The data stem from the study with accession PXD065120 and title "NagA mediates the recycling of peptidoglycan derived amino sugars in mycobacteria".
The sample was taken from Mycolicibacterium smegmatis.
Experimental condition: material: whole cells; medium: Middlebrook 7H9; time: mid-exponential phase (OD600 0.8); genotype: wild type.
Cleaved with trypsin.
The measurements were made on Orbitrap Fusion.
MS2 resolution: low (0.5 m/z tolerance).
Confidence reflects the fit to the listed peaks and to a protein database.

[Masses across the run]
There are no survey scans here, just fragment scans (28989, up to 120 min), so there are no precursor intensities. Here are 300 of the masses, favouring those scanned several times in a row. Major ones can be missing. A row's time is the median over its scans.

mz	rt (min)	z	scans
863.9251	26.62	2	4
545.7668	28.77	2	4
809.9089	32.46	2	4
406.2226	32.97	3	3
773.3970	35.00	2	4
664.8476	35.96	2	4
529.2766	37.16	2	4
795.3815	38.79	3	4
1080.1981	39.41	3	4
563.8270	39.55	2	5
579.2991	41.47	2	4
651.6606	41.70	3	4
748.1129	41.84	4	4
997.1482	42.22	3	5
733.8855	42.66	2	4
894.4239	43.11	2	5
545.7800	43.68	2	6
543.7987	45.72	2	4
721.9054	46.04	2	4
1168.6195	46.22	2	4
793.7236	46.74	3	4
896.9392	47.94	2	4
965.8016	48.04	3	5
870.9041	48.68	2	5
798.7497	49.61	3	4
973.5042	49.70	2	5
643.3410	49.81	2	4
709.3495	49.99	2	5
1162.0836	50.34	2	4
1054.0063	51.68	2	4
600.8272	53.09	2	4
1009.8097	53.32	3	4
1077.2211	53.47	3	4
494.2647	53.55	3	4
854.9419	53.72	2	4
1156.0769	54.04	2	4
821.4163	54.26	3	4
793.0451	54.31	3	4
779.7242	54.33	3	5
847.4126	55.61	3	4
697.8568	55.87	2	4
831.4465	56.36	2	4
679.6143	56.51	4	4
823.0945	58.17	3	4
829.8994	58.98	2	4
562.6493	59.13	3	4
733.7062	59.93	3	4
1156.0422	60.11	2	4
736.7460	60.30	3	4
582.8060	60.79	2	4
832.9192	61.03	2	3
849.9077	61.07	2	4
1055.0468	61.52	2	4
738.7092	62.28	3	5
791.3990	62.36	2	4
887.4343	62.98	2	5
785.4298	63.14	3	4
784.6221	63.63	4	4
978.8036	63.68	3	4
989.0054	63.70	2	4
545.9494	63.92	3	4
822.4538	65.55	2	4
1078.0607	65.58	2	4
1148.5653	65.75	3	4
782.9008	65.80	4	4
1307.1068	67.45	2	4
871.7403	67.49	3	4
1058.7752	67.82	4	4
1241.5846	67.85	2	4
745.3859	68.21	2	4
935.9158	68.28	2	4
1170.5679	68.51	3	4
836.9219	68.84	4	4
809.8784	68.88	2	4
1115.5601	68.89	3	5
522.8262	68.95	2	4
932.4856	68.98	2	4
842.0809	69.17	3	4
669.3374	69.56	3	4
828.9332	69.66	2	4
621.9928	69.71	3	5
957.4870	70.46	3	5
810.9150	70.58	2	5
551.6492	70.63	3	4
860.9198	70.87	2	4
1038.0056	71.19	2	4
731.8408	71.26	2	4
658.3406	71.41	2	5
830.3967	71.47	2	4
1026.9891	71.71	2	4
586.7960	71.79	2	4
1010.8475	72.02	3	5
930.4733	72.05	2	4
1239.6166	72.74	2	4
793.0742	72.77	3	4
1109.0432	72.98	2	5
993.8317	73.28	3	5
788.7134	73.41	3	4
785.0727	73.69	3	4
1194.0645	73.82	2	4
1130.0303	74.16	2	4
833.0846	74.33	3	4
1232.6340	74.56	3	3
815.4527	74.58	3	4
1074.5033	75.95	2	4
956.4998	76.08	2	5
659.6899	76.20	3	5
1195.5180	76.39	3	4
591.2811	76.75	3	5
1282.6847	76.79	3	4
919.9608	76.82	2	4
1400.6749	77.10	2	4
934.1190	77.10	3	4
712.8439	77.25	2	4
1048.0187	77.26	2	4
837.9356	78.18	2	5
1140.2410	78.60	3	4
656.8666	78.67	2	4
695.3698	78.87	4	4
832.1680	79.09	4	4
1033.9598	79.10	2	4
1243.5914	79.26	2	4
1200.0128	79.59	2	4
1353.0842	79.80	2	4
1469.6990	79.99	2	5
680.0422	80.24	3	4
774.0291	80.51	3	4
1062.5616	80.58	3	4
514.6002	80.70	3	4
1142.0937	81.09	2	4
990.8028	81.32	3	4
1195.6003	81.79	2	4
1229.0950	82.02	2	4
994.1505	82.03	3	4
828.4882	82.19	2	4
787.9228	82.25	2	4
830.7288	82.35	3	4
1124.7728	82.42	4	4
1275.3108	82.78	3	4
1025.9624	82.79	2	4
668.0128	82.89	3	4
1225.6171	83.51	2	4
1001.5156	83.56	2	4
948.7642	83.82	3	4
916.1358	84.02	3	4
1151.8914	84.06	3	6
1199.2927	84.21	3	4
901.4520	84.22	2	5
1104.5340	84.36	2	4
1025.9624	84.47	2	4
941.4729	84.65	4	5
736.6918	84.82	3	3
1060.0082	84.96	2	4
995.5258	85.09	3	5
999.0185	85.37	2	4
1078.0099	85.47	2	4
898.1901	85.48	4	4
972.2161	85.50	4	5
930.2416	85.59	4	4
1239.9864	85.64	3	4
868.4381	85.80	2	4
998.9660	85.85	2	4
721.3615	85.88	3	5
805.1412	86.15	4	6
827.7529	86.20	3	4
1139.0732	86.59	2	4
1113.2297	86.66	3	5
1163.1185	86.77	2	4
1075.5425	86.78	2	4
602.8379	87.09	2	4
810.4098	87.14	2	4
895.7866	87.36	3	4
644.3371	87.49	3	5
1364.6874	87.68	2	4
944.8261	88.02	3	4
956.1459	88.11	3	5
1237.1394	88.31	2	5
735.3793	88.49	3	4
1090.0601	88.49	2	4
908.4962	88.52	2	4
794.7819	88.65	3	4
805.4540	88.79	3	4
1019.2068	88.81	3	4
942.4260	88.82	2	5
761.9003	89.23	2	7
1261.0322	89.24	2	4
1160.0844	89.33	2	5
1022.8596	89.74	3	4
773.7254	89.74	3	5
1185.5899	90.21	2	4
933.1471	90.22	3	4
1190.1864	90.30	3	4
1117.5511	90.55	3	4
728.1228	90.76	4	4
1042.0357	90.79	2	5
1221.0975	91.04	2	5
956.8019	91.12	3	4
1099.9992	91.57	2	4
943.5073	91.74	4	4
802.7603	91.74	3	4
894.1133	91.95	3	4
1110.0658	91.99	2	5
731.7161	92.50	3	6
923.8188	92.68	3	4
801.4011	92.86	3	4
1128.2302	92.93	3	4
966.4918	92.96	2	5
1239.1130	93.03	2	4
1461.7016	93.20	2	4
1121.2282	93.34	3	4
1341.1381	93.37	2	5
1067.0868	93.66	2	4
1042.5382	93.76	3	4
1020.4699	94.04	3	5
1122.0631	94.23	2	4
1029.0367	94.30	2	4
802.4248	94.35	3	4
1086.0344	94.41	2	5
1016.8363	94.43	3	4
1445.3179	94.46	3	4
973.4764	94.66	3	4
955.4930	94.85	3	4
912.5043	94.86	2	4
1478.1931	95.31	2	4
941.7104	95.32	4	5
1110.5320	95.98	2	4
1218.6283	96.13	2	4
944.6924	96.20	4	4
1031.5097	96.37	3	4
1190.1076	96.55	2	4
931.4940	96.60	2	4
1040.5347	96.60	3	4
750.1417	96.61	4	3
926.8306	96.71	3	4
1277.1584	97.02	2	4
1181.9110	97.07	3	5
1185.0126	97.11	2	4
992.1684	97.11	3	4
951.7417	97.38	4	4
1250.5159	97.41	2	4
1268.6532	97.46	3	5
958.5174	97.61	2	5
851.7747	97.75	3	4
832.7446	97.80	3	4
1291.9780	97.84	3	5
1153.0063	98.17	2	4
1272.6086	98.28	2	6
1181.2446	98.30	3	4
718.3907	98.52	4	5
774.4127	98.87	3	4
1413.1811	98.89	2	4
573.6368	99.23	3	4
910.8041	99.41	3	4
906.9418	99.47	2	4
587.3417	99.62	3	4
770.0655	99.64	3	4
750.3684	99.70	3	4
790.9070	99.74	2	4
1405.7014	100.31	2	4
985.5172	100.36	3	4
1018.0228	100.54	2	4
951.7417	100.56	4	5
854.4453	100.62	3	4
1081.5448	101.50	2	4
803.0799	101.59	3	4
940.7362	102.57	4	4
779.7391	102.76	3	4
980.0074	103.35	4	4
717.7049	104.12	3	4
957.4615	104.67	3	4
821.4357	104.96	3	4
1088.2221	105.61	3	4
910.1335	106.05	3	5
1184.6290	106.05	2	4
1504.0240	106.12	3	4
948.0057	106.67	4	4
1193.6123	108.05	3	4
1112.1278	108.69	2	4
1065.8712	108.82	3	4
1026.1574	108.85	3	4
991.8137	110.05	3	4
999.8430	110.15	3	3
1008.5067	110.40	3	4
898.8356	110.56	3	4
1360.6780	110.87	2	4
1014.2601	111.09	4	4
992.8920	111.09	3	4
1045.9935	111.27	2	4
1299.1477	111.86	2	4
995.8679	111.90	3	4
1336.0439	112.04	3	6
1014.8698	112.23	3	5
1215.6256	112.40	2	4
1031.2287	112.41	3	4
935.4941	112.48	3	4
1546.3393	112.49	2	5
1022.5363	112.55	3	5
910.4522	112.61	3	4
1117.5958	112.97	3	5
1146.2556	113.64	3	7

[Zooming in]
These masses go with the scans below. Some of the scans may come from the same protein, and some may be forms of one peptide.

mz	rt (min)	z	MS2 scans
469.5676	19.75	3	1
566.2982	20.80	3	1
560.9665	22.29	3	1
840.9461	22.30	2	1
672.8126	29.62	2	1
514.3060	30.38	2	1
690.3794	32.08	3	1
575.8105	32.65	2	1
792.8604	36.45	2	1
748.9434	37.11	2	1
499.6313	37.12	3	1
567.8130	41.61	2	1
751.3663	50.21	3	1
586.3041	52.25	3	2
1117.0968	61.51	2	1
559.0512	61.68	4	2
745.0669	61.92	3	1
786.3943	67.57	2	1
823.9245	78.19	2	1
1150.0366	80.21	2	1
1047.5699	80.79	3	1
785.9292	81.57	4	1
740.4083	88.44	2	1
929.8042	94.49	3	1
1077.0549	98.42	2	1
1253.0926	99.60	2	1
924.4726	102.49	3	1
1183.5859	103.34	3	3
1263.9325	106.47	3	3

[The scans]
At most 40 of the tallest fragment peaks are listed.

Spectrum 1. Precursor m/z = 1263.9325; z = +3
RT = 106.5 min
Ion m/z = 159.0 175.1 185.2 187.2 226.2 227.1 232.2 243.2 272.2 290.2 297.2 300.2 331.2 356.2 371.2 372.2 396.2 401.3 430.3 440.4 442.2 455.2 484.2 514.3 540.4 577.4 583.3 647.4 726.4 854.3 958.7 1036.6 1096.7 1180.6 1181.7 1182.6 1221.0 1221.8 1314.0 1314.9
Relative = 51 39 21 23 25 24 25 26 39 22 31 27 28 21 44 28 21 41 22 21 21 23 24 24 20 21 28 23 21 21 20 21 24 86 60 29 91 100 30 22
Rank 1: TGIELTESMAMWPGAAVSGWYFSHPQSQYFVVGR (prob. 0.90)
Protein: Methionine synthase (metH, A0QZX6)
Fragment annotation:
m/z 175.1: y1
m/z 232.2: y2
m/z 272.2: b3
m/z 331.2: y3
m/z 371.2: y6++
m/z 401.3: b4
m/z 430.3: y4
m/z 514.3: b5
m/z 577.4: y5
m/z 726.4: b7-H2O
m/z 1180.6: y10
m/z 1181.7: y10 isotope
m/z 1221.0: y22++
m/z 1314.0: y23++

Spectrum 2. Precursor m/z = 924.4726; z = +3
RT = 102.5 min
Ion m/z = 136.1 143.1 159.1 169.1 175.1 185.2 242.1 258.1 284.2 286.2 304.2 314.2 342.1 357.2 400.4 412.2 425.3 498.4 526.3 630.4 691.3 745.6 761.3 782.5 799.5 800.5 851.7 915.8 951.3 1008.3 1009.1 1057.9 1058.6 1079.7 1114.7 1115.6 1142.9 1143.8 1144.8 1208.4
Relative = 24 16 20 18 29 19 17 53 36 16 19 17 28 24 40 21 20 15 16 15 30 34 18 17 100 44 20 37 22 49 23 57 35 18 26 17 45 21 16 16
Rank 1: AGLDMGIVNAGALVPYDSIDPELRER (prob. 0.99)
Protein: Methionine synthase (metH, A0QZX6)
Fragment annotation:
m/z 136.1: imm Y
m/z 175.1: y1
m/z 242.1: b3
m/z 286.2: y2-H2O
m/z 304.2: y2
m/z 357.2: b4
m/z 400.4: y6++
m/z 745.6: y12++
m/z 799.5: y6
m/z 800.5: y6 isotope
m/z 851.7: y14++
m/z 915.8: y16++
m/z 951.3: y17++
m/z 1008.3: y18++
m/z 1057.9: y19++
m/z 1114.7: y9
m/z 1115.6: y9 isotope
m/z 1142.9: y21++
m/z 1208.4: y22++

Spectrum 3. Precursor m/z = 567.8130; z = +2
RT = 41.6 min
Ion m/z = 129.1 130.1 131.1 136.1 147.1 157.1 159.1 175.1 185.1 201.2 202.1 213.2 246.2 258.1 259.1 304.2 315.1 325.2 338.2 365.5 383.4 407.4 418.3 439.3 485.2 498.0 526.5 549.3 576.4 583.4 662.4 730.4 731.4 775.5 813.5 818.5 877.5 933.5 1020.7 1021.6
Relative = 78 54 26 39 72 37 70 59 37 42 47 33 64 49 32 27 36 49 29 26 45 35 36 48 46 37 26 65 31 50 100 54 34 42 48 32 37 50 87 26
Rank 1: SNGTIIMATVK (prob. 0.99)
Protein: Methionine synthase (metH, A0QZX6)
Fragment annotation:
m/z 129.1: y1-H2O
m/z 147.1: y1
m/z 202.1: b2
m/z 246.2: y2
m/z 418.3: y4
m/z 549.3: y5
m/z 662.4: y6
m/z 775.5: y7
m/z 933.5: y9

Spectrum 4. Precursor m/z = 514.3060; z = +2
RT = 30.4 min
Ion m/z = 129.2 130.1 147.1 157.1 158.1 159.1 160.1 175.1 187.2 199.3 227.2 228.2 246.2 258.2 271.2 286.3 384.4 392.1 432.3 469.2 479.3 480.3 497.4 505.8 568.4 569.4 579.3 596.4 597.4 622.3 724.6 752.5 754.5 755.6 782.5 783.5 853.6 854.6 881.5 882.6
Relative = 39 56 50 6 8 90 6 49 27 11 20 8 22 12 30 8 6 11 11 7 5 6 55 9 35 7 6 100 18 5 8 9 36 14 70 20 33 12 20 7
Rank 1: RSGPVVWVK (prob. 0.99)
Protein: Methionine synthase (metH, A0QZX6)
Fragment annotation:
m/z 129.2: a1
m/z 130.1: y1-NH3
m/z 147.1: y1
m/z 159.1: imm W
m/z 227.2: b2-NH3
m/z 246.2: y2
m/z 432.3: y3
m/z 469.2: a5
m/z 479.3: b5-H2O
m/z 480.3: b5-NH3
m/z 497.4: b5
m/z 579.3: b6-NH3
m/z 596.4: b6
m/z 597.4: b6 isotope
m/z 782.5: b7
m/z 783.5: b7 isotope
m/z 881.5: b8
m/z 882.6: b8 isotope

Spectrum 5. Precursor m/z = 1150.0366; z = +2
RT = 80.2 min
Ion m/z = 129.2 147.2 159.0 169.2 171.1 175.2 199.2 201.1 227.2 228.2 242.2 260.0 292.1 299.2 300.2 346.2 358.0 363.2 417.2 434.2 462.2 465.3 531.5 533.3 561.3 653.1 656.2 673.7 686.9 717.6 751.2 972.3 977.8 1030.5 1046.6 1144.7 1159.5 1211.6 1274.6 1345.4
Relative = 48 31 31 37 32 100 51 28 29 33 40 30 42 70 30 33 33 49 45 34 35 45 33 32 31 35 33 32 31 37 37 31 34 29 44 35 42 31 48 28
Rank 1: YGAAVVVM[+15.9949]AFDEQGQADNLER (prob. 0.99)
Protein: Methionine synthase (metH, A0QZX6)
Fragment annotation:
m/z 175.2: y1
m/z 292.1: b3
m/z 363.2: b4
m/z 417.2: y3
m/z 434.2: a5
m/z 462.2: b5
m/z 531.5: y4
m/z 533.3: a6
m/z 561.3: b6
m/z 1030.5: y9
m/z 1159.5: y10
m/z 1274.6: y11

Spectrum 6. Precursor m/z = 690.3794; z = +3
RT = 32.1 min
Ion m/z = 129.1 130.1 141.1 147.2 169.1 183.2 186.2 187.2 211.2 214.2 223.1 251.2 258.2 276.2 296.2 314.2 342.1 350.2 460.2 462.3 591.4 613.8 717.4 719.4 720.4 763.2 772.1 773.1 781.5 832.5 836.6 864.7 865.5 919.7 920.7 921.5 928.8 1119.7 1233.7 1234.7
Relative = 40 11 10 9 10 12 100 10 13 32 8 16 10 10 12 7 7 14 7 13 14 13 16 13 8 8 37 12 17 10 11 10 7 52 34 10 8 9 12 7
Rank 1: NVQGKPIVNSISLKEGEEK (prob. 0.99)
Protein: Methionine synthase (metH, A0QZX6)
Fragment annotation:
m/z 129.1: y1-H2O
m/z 147.2: y1
m/z 186.2: a2
m/z 214.2: b2
m/z 258.2: y2-H2O
m/z 276.2: y2
m/z 296.2: y5++
m/z 314.2: a3
m/z 342.1: b3
m/z 460.2: y8++
m/z 462.3: y4
m/z 591.4: y5
m/z 719.4: y6
m/z 763.2: y14-H2O++
m/z 772.1: y14++
m/z 832.5: y7
m/z 864.7: y16++
m/z 919.7: y8 or y17-H2O++
m/z 928.8: y17++
m/z 1119.7: y10
m/z 1233.7: y11
m/z 1234.7: y11 isotope

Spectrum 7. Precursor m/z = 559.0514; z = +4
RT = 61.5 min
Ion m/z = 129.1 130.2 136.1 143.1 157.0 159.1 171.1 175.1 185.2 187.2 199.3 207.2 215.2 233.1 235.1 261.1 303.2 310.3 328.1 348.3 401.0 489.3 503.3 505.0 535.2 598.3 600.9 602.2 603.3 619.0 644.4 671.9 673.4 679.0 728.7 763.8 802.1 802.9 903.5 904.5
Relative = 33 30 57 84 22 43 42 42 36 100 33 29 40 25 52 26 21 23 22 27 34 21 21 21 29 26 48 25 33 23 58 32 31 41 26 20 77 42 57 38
Rank 1: AVAYLLPYIEAEKKPGDAER (prob. 0.80) / other (prob. 0.20)
Protein: Methionine synthase (metH, A0QZX6), if the peptide is right
Fragment annotation:
m/z 136.1: imm Y
m/z 143.1: a2
m/z 157.0: y1-H2O
m/z 171.1: b2
m/z 175.1: y1
m/z 535.2: y14+++
m/z 603.3: b11++
m/z 644.4: y6
m/z 671.9: y12++
m/z 728.7: b7
m/z 802.1: y14++

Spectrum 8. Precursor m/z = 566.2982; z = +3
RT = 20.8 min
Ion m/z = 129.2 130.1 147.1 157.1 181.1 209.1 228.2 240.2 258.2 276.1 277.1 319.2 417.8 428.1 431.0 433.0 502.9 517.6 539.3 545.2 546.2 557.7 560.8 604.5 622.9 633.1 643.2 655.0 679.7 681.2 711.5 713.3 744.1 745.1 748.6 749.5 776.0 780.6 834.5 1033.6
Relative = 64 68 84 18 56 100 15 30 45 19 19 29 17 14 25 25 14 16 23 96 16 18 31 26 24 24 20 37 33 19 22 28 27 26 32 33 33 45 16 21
Rank 1: HAQKNERPM[+15.9949]VTLEK (prob. 0.99)
Protein: Methionine synthase (metH, A0QZX6)
Fragment annotation:
m/z 129.2: y1-H2O
m/z 147.1: y1
m/z 181.1: a2
m/z 209.1: b2
m/z 276.1: y2
m/z 319.2: b3-H2O
m/z 433.0: b7++
m/z 517.6: b13+++
m/z 604.5: b10++
m/z 655.0: b11++
m/z 681.2: y11++
m/z 711.5: b12++
m/z 776.0: b13++
m/z 780.6: y13++

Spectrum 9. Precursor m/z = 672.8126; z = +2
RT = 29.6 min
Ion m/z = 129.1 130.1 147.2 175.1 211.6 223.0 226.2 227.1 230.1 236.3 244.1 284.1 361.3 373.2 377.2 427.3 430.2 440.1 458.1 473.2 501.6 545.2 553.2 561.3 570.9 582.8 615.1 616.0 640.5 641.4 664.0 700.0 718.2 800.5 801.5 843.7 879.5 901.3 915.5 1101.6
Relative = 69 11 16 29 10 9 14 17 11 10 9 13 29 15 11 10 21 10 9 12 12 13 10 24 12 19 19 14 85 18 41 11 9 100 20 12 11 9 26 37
Rank 1: DKGEDPAAAEWR (prob. 0.99)
Protein: Methionine synthase (metH, A0QZX6)
Fragment annotation:
m/z 175.1: y1
m/z 226.2: b2-H2O
m/z 227.1: b2-NH3
m/z 244.1: b2
m/z 361.3: y2
m/z 430.2: b4
m/z 473.2: y3-NH3
m/z 545.2: b5
m/z 561.3: y4
m/z 664.0: p-H2O++
m/z 800.5: y7
m/z 801.5: y7 isotope
m/z 915.5: y8
m/z 1101.6: y10

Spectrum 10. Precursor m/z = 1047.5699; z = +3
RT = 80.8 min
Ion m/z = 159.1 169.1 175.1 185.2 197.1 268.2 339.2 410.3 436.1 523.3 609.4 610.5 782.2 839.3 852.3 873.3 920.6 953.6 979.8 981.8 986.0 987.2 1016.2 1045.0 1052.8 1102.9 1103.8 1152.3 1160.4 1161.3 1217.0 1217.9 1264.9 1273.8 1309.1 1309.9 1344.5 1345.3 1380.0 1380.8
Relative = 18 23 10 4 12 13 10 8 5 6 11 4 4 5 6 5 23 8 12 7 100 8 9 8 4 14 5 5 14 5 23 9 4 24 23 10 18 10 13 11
Rank 1: SVPVAAALLDDKQRPALLEATEKDYASLR (prob. 0.90)
Protein: Methionine synthase (metH, A0QZX6)
Fragment annotation:
m/z 159.1: a2
m/z 169.1: b2-H2O
m/z 175.1: y1
m/z 609.4: y5
m/z 610.5: y5 isotope
m/z 852.3: y7
m/z 920.6: y25+++ or b10-NH3
m/z 953.6: y26+++
m/z 1045.0: y18++
m/z 1052.8: b11
m/z 1102.9: y19++
m/z 1160.4: y20++
m/z 1217.0: y21++
m/z 1309.1: y23++
m/z 1344.5: y24++
m/z 1380.0: y25++

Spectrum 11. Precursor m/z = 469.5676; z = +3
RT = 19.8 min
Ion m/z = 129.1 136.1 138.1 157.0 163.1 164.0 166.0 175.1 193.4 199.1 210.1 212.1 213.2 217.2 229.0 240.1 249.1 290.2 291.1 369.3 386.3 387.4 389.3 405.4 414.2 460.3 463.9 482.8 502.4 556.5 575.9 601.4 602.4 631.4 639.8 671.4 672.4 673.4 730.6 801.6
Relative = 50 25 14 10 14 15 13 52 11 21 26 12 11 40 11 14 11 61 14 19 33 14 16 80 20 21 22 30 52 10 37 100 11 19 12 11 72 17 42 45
Rank 1: QQGEHRDGIPNR (prob. 0.99)
Protein: Methionine synthase (metH, A0QZX6)
Fragment annotation:
m/z 157.0: y1-H2O
m/z 175.1: y1
m/z 229.0: a2
m/z 386.3: y3
m/z 414.2: y7++
m/z 463.9: p-H2O+++
m/z 482.8: y8++
m/z 502.4: b9-H2O++
m/z 556.5: y5
m/z 575.9: y10++
m/z 639.8: y11++
m/z 671.4: y6

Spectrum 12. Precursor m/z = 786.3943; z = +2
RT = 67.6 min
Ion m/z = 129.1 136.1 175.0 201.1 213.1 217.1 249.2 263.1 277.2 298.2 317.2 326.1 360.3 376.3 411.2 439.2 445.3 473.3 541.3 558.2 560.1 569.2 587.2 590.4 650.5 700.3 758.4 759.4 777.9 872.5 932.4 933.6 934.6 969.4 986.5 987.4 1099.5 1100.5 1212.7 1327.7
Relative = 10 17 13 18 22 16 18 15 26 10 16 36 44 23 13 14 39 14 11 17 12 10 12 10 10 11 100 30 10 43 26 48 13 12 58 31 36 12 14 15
Rank 1: FPDILNNPASGEAAR (prob. 0.99)
Protein: Methionine synthase (metH, A0QZX6)
Fragment annotation:
m/z 175.0: y1
m/z 217.1: a2
m/z 317.2: y3
m/z 360.3: b3
m/z 445.3: a4
m/z 473.3: b4
m/z 541.3: y11-H2O++
m/z 590.4: y6
m/z 700.3: b6
m/z 758.4: y8
m/z 759.4: y8 isotope
m/z 872.5: y9
m/z 969.4: y10-NH3
m/z 986.5: y10
m/z 987.4: y10 isotope
m/z 1099.5: y11
m/z 1100.5: y11 isotope
m/z 1212.7: y12
m/z 1327.7: y13

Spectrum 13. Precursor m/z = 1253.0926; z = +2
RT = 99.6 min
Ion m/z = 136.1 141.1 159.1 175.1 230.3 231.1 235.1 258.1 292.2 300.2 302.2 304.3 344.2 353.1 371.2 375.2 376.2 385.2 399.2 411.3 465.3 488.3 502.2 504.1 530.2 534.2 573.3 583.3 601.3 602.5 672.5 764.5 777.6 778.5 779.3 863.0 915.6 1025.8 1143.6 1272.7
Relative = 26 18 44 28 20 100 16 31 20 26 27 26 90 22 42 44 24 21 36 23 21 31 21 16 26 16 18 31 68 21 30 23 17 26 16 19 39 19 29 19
Rank 1: TELWAYQPDEELDNEALIAER (prob. 0.99)
Protein: Methionine synthase (metH, A0QZX6)
Fragment annotation:
m/z 136.1: imm Y
m/z 159.1: imm W
m/z 175.1: y1
m/z 231.1: b2
m/z 304.3: y2
m/z 344.2: b3
m/z 375.2: y3
m/z 488.3: y4
m/z 502.2: a4
m/z 530.2: b4
m/z 573.3: a5
m/z 583.3: b5-H2O
m/z 601.3: y5 or b5
m/z 672.5: y6
m/z 764.5: b6
m/z 915.6: y8
m/z 1143.6: y10
m/z 1272.7: y11

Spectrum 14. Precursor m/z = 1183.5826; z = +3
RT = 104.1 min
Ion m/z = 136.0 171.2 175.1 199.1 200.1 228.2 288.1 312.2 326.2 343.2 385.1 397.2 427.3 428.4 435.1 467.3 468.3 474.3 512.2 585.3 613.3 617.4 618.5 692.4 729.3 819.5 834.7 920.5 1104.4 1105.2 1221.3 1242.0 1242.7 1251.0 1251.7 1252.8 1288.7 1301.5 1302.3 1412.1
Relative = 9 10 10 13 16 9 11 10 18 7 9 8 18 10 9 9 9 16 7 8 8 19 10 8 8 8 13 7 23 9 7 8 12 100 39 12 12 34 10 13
Rank 1: TPIDWDGYTPPVPAQGLGIREFENYDLSELR (prob. 0.90)
Protein: Methionine synthase (metH, A0QZX6)
Fragment annotation:
m/z 136.0: imm Y
m/z 171.2: a2
m/z 175.1: y1
m/z 199.1: b2
m/z 288.1: y2
m/z 312.2: b3
m/z 427.3: b4
m/z 585.3: a5
m/z 613.3: b5
m/z 617.4: y5
m/z 618.5: y5 isotope
m/z 920.5: a8
m/z 1104.4: y19++
m/z 1251.0: y22++
m/z 1301.5: y23++

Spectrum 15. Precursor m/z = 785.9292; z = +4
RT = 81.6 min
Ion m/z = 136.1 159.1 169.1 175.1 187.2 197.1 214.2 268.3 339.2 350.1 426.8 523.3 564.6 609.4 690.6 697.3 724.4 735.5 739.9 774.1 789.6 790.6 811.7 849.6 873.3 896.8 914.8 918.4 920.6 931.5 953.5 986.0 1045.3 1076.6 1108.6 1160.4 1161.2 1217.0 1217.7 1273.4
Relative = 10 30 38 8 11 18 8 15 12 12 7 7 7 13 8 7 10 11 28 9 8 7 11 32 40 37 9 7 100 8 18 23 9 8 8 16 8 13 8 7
Same neutral mass as scan 10, at another charge. Recurring here: that scan's y1, y5, y18++, y20++, y21++ and y26+++.
Rank 1: SVPVAAALLDDKQRPALLEATEKDYASLR (prob. 0.99)
Protein: Methionine synthase (metH, A0QZX6)
Fragment annotation:
m/z 136.1: imm Y
m/z 159.1: a2
m/z 169.1: b2-H2O
m/z 175.1: y1
m/z 187.2: b2
m/z 426.8: y7++
m/z 609.4: y5
m/z 697.3: y18+++
m/z 724.4: y6
m/z 735.5: y19+++
m/z 774.1: y20+++
m/z 811.7: y21+++
m/z 849.6: y22+++
m/z 896.8: y24+++
m/z 920.6: y25+++
m/z 953.5: y26+++
m/z 1045.3: y18++
m/z 1160.4: y20++
m/z 1217.0: y21++
m/z 1273.4: y22++

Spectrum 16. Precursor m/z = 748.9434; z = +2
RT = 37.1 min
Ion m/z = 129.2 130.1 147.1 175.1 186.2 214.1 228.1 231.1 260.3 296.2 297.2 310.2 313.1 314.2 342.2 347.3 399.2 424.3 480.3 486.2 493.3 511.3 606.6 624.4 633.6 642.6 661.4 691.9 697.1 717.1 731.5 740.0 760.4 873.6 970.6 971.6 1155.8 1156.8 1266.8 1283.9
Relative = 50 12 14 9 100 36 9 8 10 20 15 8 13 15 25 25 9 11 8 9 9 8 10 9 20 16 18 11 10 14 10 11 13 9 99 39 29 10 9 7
Against scan 6, this peptide measures about 572.24 Da lighter. The peaks in common include that scan's b2, b3 and y1. Shifted by that mass, divided by the ion's charge: scan 6's y7 to 260.3 (y2 here), y11 to 661.4 (y6 here), y14++ to 486.2 (y9++ here), y17++ to 642.6 (y12++ here).
Rank 1: NVQGKPIVNSISLK (prob. 0.99)
Protein: Methionine synthase (metH, A0QZX6)
Fragment annotation:
m/z 129.2: y1-H2O
m/z 147.1: y1
m/z 186.2: a2
m/z 214.1: b2
m/z 260.3: y2
m/z 314.2: a3
m/z 342.2: b3
m/z 347.3: y3
m/z 399.2: b4
m/z 486.2: y9++
m/z 624.4: b6
m/z 633.6: y12-H2O++
m/z 642.6: y12++
m/z 661.4: y6
m/z 691.9: y13++
m/z 740.0: p-H2O++
m/z 760.4: y7
m/z 873.6: y8
m/z 970.6: y9
m/z 971.6: y9 isotope
m/z 1155.8: y11
m/z 1156.8: y11 isotope
m/z 1266.8: y12-NH3
m/z 1283.9: y12

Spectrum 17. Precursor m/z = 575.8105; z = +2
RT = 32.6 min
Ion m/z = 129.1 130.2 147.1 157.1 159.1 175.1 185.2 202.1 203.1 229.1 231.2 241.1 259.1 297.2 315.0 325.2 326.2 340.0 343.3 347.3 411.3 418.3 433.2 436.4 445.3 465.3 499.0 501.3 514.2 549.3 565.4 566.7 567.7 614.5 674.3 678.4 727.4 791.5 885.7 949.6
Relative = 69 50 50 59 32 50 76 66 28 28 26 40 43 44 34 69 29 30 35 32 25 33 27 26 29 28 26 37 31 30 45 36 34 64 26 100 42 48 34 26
Against scan 3, this peptide measures about 16.00 Da heavier. The peaks in common include that scan's b2, y1 and y4. Shifted by that mass: that scan's y5 to 565.4, y6 to 678.4, y7 to 791.5, y9 to 949.6.
Rank 1: SNGTIIM[+15.9949]ATVK (prob. 0.99)
Protein: Methionine synthase (metH, A0QZX6)
Fragment annotation:
m/z 129.1: y1-H2O
m/z 147.1: y1
m/z 202.1: b2
m/z 229.1: y2-NH3
m/z 231.2: a3
m/z 241.1: b3-H2O
m/z 259.1: b3
m/z 340.0: y6++
m/z 347.3: y3
m/z 418.3: y4
m/z 445.3: a5
m/z 565.4: y5
m/z 566.7: p-H2O++
m/z 678.4: y6
m/z 791.5: y7
m/z 949.6: y9

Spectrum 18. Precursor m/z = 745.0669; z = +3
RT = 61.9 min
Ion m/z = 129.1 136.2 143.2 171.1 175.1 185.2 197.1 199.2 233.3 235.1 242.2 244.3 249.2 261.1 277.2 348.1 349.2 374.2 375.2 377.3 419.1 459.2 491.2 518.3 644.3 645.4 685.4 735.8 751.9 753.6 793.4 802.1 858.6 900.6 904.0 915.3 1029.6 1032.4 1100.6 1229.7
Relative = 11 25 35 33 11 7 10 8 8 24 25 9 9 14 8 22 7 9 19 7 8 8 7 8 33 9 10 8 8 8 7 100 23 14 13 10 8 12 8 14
Rank 1: AVAYLLPYIEAEKKPGDAER (prob. 0.99)
Protein: Methionine synthase (metH, A0QZX6)
Fragment annotation:
m/z 136.2: imm Y
m/z 143.2: a2
m/z 171.1: b2
m/z 175.1: y1
m/z 242.2: b3
m/z 375.2: y3
m/z 377.3: a4
m/z 518.3: b5
m/z 644.3: y6
m/z 645.4: y6 isotope
m/z 753.6: y13++
m/z 802.1: y14++
m/z 858.6: y15++
m/z 900.6: y8
m/z 915.3: y16++
m/z 1029.6: y9
m/z 1032.4: y18++
m/z 1100.6: y10
m/z 1229.7: y11

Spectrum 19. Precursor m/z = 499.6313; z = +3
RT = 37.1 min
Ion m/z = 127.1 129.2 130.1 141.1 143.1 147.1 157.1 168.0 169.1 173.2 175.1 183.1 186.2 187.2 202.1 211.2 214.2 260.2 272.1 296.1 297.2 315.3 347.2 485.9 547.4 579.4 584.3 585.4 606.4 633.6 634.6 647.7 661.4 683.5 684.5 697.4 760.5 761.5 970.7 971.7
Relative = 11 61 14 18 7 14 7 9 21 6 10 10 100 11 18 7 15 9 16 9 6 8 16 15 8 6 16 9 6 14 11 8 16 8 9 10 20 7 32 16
Same neutral mass as scan 16, at another charge and at about the same time. Shared peaks include scan 16's b2, y1, y2, y3, y6, y7, y9 and y9++.
Rank 1: NVQGKPIVNSISLK (prob. 0.99)
Protein: Methionine synthase (metH, A0QZX6)
Fragment annotation:
m/z 129.2: y1-H2O
m/z 147.1: y1
m/z 186.2: a2
m/z 214.2: b2
m/z 260.2: y2
m/z 347.2: y3
m/z 485.9: y9++
m/z 547.4: y5
m/z 606.4: b6-H2O
m/z 633.6: y12-H2O++
m/z 661.4: y6
m/z 760.5: y7
m/z 761.5: y7 isotope
m/z 970.7: y9
m/z 971.7: y9 isotope

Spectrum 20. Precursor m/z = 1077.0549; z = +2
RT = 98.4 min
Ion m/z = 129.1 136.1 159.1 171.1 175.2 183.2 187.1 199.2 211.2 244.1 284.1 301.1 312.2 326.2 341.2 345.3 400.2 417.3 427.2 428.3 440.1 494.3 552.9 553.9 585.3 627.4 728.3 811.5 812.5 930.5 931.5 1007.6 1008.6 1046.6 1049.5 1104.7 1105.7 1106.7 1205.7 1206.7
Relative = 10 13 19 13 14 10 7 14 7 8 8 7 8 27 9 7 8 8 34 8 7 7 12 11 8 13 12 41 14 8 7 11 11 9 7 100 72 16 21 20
Relative to scan 14, the neutral mass is about 1395.63 Da lighter. The peaks in common include scan 14's b2, b3, b4 and y1. Moved by the same mass, divided by the ion's charge: scan 14's y22++ to 552.9 (y11++ here).
Rank 1: TPIDWDGYTPPVPAQGLGIR (prob. 0.99)
Protein: Methionine synthase (metH, A0QZX6)
Fragment annotation:
m/z 136.1: imm Y
m/z 159.1: imm W
m/z 171.1: a2
m/z 175.2: y1
m/z 199.2: b2
m/z 284.1: a3
m/z 312.2: b3
m/z 345.3: y3
m/z 427.2: b4
m/z 428.3: b4 isotope
m/z 552.9: y11++
m/z 585.3: a5
m/z 728.3: b6
m/z 811.5: y8
m/z 812.5: y8 isotope
m/z 930.5: b8-H2O
m/z 1007.6: y10
m/z 1049.5: b9
m/z 1104.7: y11
m/z 1105.7: y11 isotope
m/z 1205.7: y12

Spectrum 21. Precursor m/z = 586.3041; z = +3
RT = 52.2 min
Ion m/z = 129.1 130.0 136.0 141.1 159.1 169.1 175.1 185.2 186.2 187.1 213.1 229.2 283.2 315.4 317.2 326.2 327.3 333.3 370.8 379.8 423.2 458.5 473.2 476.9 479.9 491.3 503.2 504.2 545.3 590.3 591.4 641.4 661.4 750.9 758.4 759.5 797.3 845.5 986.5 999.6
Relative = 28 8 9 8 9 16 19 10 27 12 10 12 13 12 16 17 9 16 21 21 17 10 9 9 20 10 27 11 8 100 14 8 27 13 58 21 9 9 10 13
Compared with scan 12, the neutral mass is about 185.12 Da heavier. The peaks in common include scan 12's y1, y3, y6, y8 and y10. Shifted by that mass: scan 12's b3 to 545.3 (b5 here).
Rank 1: GKFPDILNNPASGEAAR (prob. 0.99)
Protein: Methionine synthase (metH, A0QZX6)
Fragment annotation:
m/z 169.1: b2-NH3
m/z 175.1: y1
m/z 186.2: b2
m/z 229.2: y2-NH3
m/z 317.2: y3
m/z 333.3: b3
m/z 370.8: y8-H2O++
m/z 379.8: y8++
m/z 491.3: b9-H2O++
m/z 503.2: y5
m/z 504.2: y5 isotope
m/z 545.3: b5
m/z 590.3: y6
m/z 591.4: y6 isotope
m/z 641.4: b6-NH3
m/z 661.4: y7
m/z 758.4: y8
m/z 759.5: y8 isotope
m/z 986.5: y10
m/z 999.6: b9

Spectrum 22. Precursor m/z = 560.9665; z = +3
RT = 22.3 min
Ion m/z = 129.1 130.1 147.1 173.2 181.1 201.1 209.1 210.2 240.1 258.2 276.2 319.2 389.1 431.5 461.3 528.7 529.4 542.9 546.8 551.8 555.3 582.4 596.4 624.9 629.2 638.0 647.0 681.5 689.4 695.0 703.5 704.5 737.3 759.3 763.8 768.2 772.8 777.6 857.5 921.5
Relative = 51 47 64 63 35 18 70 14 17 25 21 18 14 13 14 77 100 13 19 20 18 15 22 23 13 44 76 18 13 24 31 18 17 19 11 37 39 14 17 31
Against scan 8, this peptide measures about 16.00 Da lighter. Recurring here: scan 8's b2, y1 and y2. Moved by the same mass, divided by the ion's charge: that scan's b10++ to 596.4, b11++ to 647.0, b12++ to 703.5, b13++ to 768.2, y13++ to 772.8.
Rank 1: HAQKNERPMVTLEK (prob. 0.99)
Protein: Methionine synthase (metH, A0QZX6)
Fragment annotation:
m/z 129.1: y1-H2O
m/z 147.1: y1
m/z 181.1: a2
m/z 209.1: b2
m/z 258.2: y2-H2O
m/z 276.2: y2
m/z 319.2: b3-H2O
m/z 389.1: y3
m/z 542.9: y9-H2O++
m/z 546.8: b9++
m/z 551.8: y9++
m/z 555.3: p-H2O+++
m/z 596.4: b10++
m/z 638.0: b11-H2O++
m/z 647.0: b11++
m/z 703.5: b12++
m/z 737.3: y12++
m/z 768.2: b13++
m/z 772.8: y13++

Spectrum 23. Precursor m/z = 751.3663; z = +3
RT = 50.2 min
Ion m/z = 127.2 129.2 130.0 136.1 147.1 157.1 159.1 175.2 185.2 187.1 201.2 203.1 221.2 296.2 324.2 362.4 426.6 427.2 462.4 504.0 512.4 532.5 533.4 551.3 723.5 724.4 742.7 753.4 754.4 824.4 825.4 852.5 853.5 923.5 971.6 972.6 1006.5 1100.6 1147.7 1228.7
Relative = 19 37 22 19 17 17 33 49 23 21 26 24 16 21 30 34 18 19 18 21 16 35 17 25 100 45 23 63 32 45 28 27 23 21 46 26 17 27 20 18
Rank 1: HWAGVSDVATGAEFTPNTHVR (prob. 0.99)
Protein: Serine-type D-Ala-D-Ala carboxypeptidase (MSMEI_6601, I7GBN0)
Fragment annotation:
m/z 157.1: y1-H2O
m/z 159.1: imm W
m/z 175.2: y1
m/z 296.2: a2
m/z 324.2: b2
m/z 362.4: y6++
m/z 426.6: b8++
m/z 462.4: b9++
m/z 504.0: b10-H2O++
m/z 512.4: y4
m/z 532.5: b11-H2O++
m/z 551.3: b5
m/z 723.5: y6
m/z 724.4: y6 isotope
m/z 753.4: b7
m/z 754.4: b7 isotope
m/z 824.4: y7
m/z 825.4: y7 isotope
m/z 852.5: b8
m/z 923.5: b9
m/z 971.6: y8
m/z 972.6: y8 isotope
m/z 1006.5: b10-H2O
m/z 1100.6: y9
m/z 1228.7: y11

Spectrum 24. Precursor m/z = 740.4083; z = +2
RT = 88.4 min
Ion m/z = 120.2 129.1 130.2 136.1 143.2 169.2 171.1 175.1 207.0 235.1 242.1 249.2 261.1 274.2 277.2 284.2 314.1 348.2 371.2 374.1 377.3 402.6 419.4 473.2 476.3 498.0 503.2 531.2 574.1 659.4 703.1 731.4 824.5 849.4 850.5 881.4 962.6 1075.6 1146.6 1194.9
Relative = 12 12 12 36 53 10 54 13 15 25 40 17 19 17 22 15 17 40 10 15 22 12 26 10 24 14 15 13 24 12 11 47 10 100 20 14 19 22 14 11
Against scan 18, this peptide measures about 753.38 Da lighter. Recurring here: that scan's b2 and b3. Moved by the same mass: that scan's y11 to 476.3 (y4 here).
Rank 1: AVAYLLPYIEAEK (prob. 0.99)
Protein: Methionine synthase (metH, A0QZX6)
Fragment annotation:
m/z 129.1: y1-H2O
m/z 136.1: imm Y
m/z 143.2: a2
m/z 171.1: b2
m/z 242.1: b3
m/z 377.3: a4
m/z 476.3: y4
m/z 731.4: p-H2O++
m/z 849.4: y7
m/z 850.5: y7 isotope
m/z 962.6: y8
m/z 1075.6: y9

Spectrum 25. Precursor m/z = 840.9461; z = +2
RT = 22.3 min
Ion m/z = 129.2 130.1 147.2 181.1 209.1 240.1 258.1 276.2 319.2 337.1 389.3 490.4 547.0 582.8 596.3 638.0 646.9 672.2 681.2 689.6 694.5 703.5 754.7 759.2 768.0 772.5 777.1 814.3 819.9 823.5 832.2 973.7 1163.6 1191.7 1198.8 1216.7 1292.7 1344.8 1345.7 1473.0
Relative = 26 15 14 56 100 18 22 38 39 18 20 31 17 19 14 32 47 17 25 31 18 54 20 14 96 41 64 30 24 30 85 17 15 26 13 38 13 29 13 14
The same neutral mass as scan 22, at another charge and at about the same time. The peaks in common include that scan's b9++, b10++, b11++, b13++, y1, y2, y3 and y13++.
Rank 1: HAQKNERPMVTLEK (prob. 0.99)
Protein: Methionine synthase (metH, A0QZX6)
Fragment annotation:
m/z 129.2: y1-H2O
m/z 147.2: y1
m/z 181.1: a2
m/z 209.1: b2
m/z 258.1: y2-H2O
m/z 276.2: y2
m/z 319.2: b3-H2O
m/z 337.1: b3
m/z 389.3: y3
m/z 490.4: y4
m/z 547.0: b9++
m/z 596.3: b10++
m/z 646.9: b11++
m/z 694.5: b12-H2O++
m/z 703.5: b12++ or y6-NH3
m/z 768.0: b13++
m/z 772.5: y13++
m/z 832.2: p-H2O++
m/z 973.7: y8
m/z 1163.6: a10
m/z 1191.7: b10
m/z 1216.7: y10
m/z 1292.7: b11
m/z 1344.8: y11
m/z 1345.7: y11 isotope
m/z 1473.0: y12

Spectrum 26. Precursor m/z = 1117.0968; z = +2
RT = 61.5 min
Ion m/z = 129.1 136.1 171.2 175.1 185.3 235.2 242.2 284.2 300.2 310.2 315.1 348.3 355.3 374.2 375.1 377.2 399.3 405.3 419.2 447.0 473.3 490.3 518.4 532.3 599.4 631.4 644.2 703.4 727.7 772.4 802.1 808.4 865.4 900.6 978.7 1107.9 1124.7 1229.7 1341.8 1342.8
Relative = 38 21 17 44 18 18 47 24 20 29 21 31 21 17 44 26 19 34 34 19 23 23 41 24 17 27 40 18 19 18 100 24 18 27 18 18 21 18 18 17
The same neutral mass as scan 18, in a different charge state and at about the same time. Shared peaks include that scan's b3, b5, y1, y3, y6, y8, y11 and y14++.
Rank 1: AVAYLLPYIEAEKKPGDAER (prob. 0.99)
Protein: Methionine synthase (metH, A0QZX6)
Fragment annotation:
m/z 136.1: imm Y
m/z 171.2: b2
m/z 175.1: y1
m/z 242.2: b3
m/z 375.1: y3
m/z 377.2: a4
m/z 405.3: b4
m/z 473.3: y4-NH3
m/z 490.3: y4
m/z 518.4: b5
m/z 631.4: b6
m/z 644.2: y6
m/z 772.4: y7
m/z 802.1: y14++
m/z 900.6: y8
m/z 1229.7: y11

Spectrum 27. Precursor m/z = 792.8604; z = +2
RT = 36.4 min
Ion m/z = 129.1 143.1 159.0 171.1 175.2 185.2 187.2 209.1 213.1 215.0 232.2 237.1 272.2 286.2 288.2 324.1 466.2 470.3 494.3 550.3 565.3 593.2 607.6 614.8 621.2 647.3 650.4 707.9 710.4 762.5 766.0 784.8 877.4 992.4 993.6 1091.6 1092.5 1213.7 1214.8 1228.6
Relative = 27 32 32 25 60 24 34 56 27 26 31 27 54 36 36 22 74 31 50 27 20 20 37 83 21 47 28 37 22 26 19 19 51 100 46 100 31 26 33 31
Rank 1: GIDAHVDDDTEELR (prob. 0.99)
Protein: Methionine synthase (metH, A0QZX6)
Fragment annotation:
m/z 143.1: a2
m/z 171.1: b2
m/z 175.2: y1
m/z 286.2: b3
m/z 288.2: y2
m/z 466.2: a5
m/z 494.3: b5
m/z 565.3: a6
m/z 593.2: b6
m/z 614.8: y10++
m/z 647.3: y5
m/z 650.4: y11++
m/z 707.9: y12++
m/z 762.5: y6
m/z 784.8: p-NH3++
m/z 877.4: y7
m/z 992.4: y8
m/z 993.6: y8 isotope
m/z 1091.6: y9
m/z 1092.5: y9 isotope
m/z 1228.6: y10

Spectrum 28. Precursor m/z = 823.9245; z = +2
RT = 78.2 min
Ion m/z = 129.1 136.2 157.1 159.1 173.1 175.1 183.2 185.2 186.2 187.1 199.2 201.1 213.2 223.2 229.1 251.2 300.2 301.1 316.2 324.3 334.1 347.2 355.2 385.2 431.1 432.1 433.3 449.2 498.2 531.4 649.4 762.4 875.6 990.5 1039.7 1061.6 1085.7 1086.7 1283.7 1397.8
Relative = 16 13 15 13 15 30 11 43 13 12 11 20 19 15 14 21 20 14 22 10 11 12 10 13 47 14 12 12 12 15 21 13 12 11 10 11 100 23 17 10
Rank 1: EGM[+15.9949]DIPLLIGGATTSR (prob. 0.99)
Protein: Methionine synthase (metH, A0QZX6)
Fragment annotation:
m/z 157.1: y1-H2O
m/z 159.1: a2
m/z 175.1: y1
m/z 316.2: b3-H2O
m/z 334.1: b3
m/z 431.1: b4-H2O
m/z 432.1: b4-H2O isotope
m/z 449.2: b4
m/z 649.4: y7
m/z 762.4: y8
m/z 875.6: y9
m/z 1085.7: y11
m/z 1086.7: y11 isotope

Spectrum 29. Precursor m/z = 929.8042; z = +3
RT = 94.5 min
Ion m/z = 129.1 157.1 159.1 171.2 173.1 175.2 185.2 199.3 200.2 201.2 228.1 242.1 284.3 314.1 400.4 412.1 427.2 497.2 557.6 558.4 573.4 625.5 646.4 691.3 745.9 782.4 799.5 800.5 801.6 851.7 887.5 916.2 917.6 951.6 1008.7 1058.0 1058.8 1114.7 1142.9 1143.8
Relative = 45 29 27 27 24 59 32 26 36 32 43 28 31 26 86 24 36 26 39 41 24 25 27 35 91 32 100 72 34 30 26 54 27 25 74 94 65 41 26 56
Relative to scan 2, this peptide measures about 15.99 Da heavier. Recurring here: scan 2's b3, y1, y6, y6++, y9, y14++, y19++ and y21++.
Rank 1: AGLDM[+15.9949]GIVNAGALVPYDSIDPELRER (prob. 0.90)
Protein: Methionine synthase (metH, A0QZX6)
Fragment annotation:
m/z 129.1: b2
m/z 157.1: y1-H2O
m/z 175.2: y1
m/z 242.1: b3
m/z 400.4: y6++
m/z 573.4: y4
m/z 646.4: a7
m/z 799.5: y6
m/z 851.7: y14++
m/z 1058.0: y19++
m/z 1114.7: y9
m/z 1142.9: y21++

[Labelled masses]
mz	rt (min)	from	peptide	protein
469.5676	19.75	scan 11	QQGEHRDGIPNR	metH
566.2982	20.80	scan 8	HAQKNERPM[+15.9949]VTLEK	metH
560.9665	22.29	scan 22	HAQKNERPMVTLEK	metH
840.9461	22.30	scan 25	HAQKNERPMVTLEK	metH
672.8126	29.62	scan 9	DKGEDPAAAEWR	metH
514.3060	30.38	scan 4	RSGPVVWVK	metH
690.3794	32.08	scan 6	NVQGKPIVNSISLKEGEEK	metH
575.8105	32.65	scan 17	SNGTIIM[+15.9949]ATVK	metH
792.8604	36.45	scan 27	GIDAHVDDDTEELR	metH
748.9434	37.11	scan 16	NVQGKPIVNSISLK	metH
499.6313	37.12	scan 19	NVQGKPIVNSISLK	metH
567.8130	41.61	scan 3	SNGTIIMATVK	metH
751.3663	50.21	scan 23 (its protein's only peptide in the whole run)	HWAGVSDVATGAEFTPNTHVR	Serine-type D-Ala-D-Ala carboxypeptidase (I7GBN0) (rests on one peptide)
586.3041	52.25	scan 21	GKFPDILNNPASGEAAR	metH
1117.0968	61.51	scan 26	AVAYLLPYIEAEKKPGDAER	metH
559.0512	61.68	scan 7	AVAYLLPYIEAEKKPGDAER (uncertain)	metH, if the peptide is right
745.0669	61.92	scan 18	AVAYLLPYIEAEKKPGDAER	metH
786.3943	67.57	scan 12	FPDILNNPASGEAAR	metH
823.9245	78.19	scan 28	EGM[+15.9949]DIPLLIGGATTSR	metH
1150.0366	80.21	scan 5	YGAAVVVM[+15.9949]AFDEQGQADNLER	metH
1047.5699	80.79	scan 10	SVPVAAALLDDKQRPALLEATEKDYASLR	metH
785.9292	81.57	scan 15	SVPVAAALLDDKQRPALLEATEKDYASLR	metH
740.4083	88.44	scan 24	AVAYLLPYIEAEK	metH
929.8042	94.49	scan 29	AGLDM[+15.9949]GIVNAGALVPYDSIDPELRER	metH
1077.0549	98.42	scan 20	TPIDWDGYTPPVPAQGLGIR	metH
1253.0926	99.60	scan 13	TELWAYQPDEELDNEALIAER	metH
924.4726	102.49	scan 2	AGLDMGIVNAGALVPYDSIDPELRER	metH
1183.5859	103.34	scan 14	TPIDWDGYTPPVPAQGLGIREFENYDLSELR	metH
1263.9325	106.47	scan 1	TGIELTESMAMWPGAAVSGWYFSHPQSQYFVVGR	metH

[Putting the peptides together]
- Scans 1, 2, 3, 4, 5, 6, 8, 9, 10, 11, 12, 13, 14, 15, 16, 17, 18, 19, 20, 21, 22, 24, 25, 26, 27, 28 and 29: 20 peptides of Methionine synthase (metH, A0QZX6). These scans cover residues 458-476, 487-507, 601-626, 653-664, 679-692, 741-771, 840-855, 866-874, 879-907, 910-923, 929-959, 975-991, 1048-1059, 1127-1147 and 1179-1212 of its 1246 residues. Scan 7 may belong here too.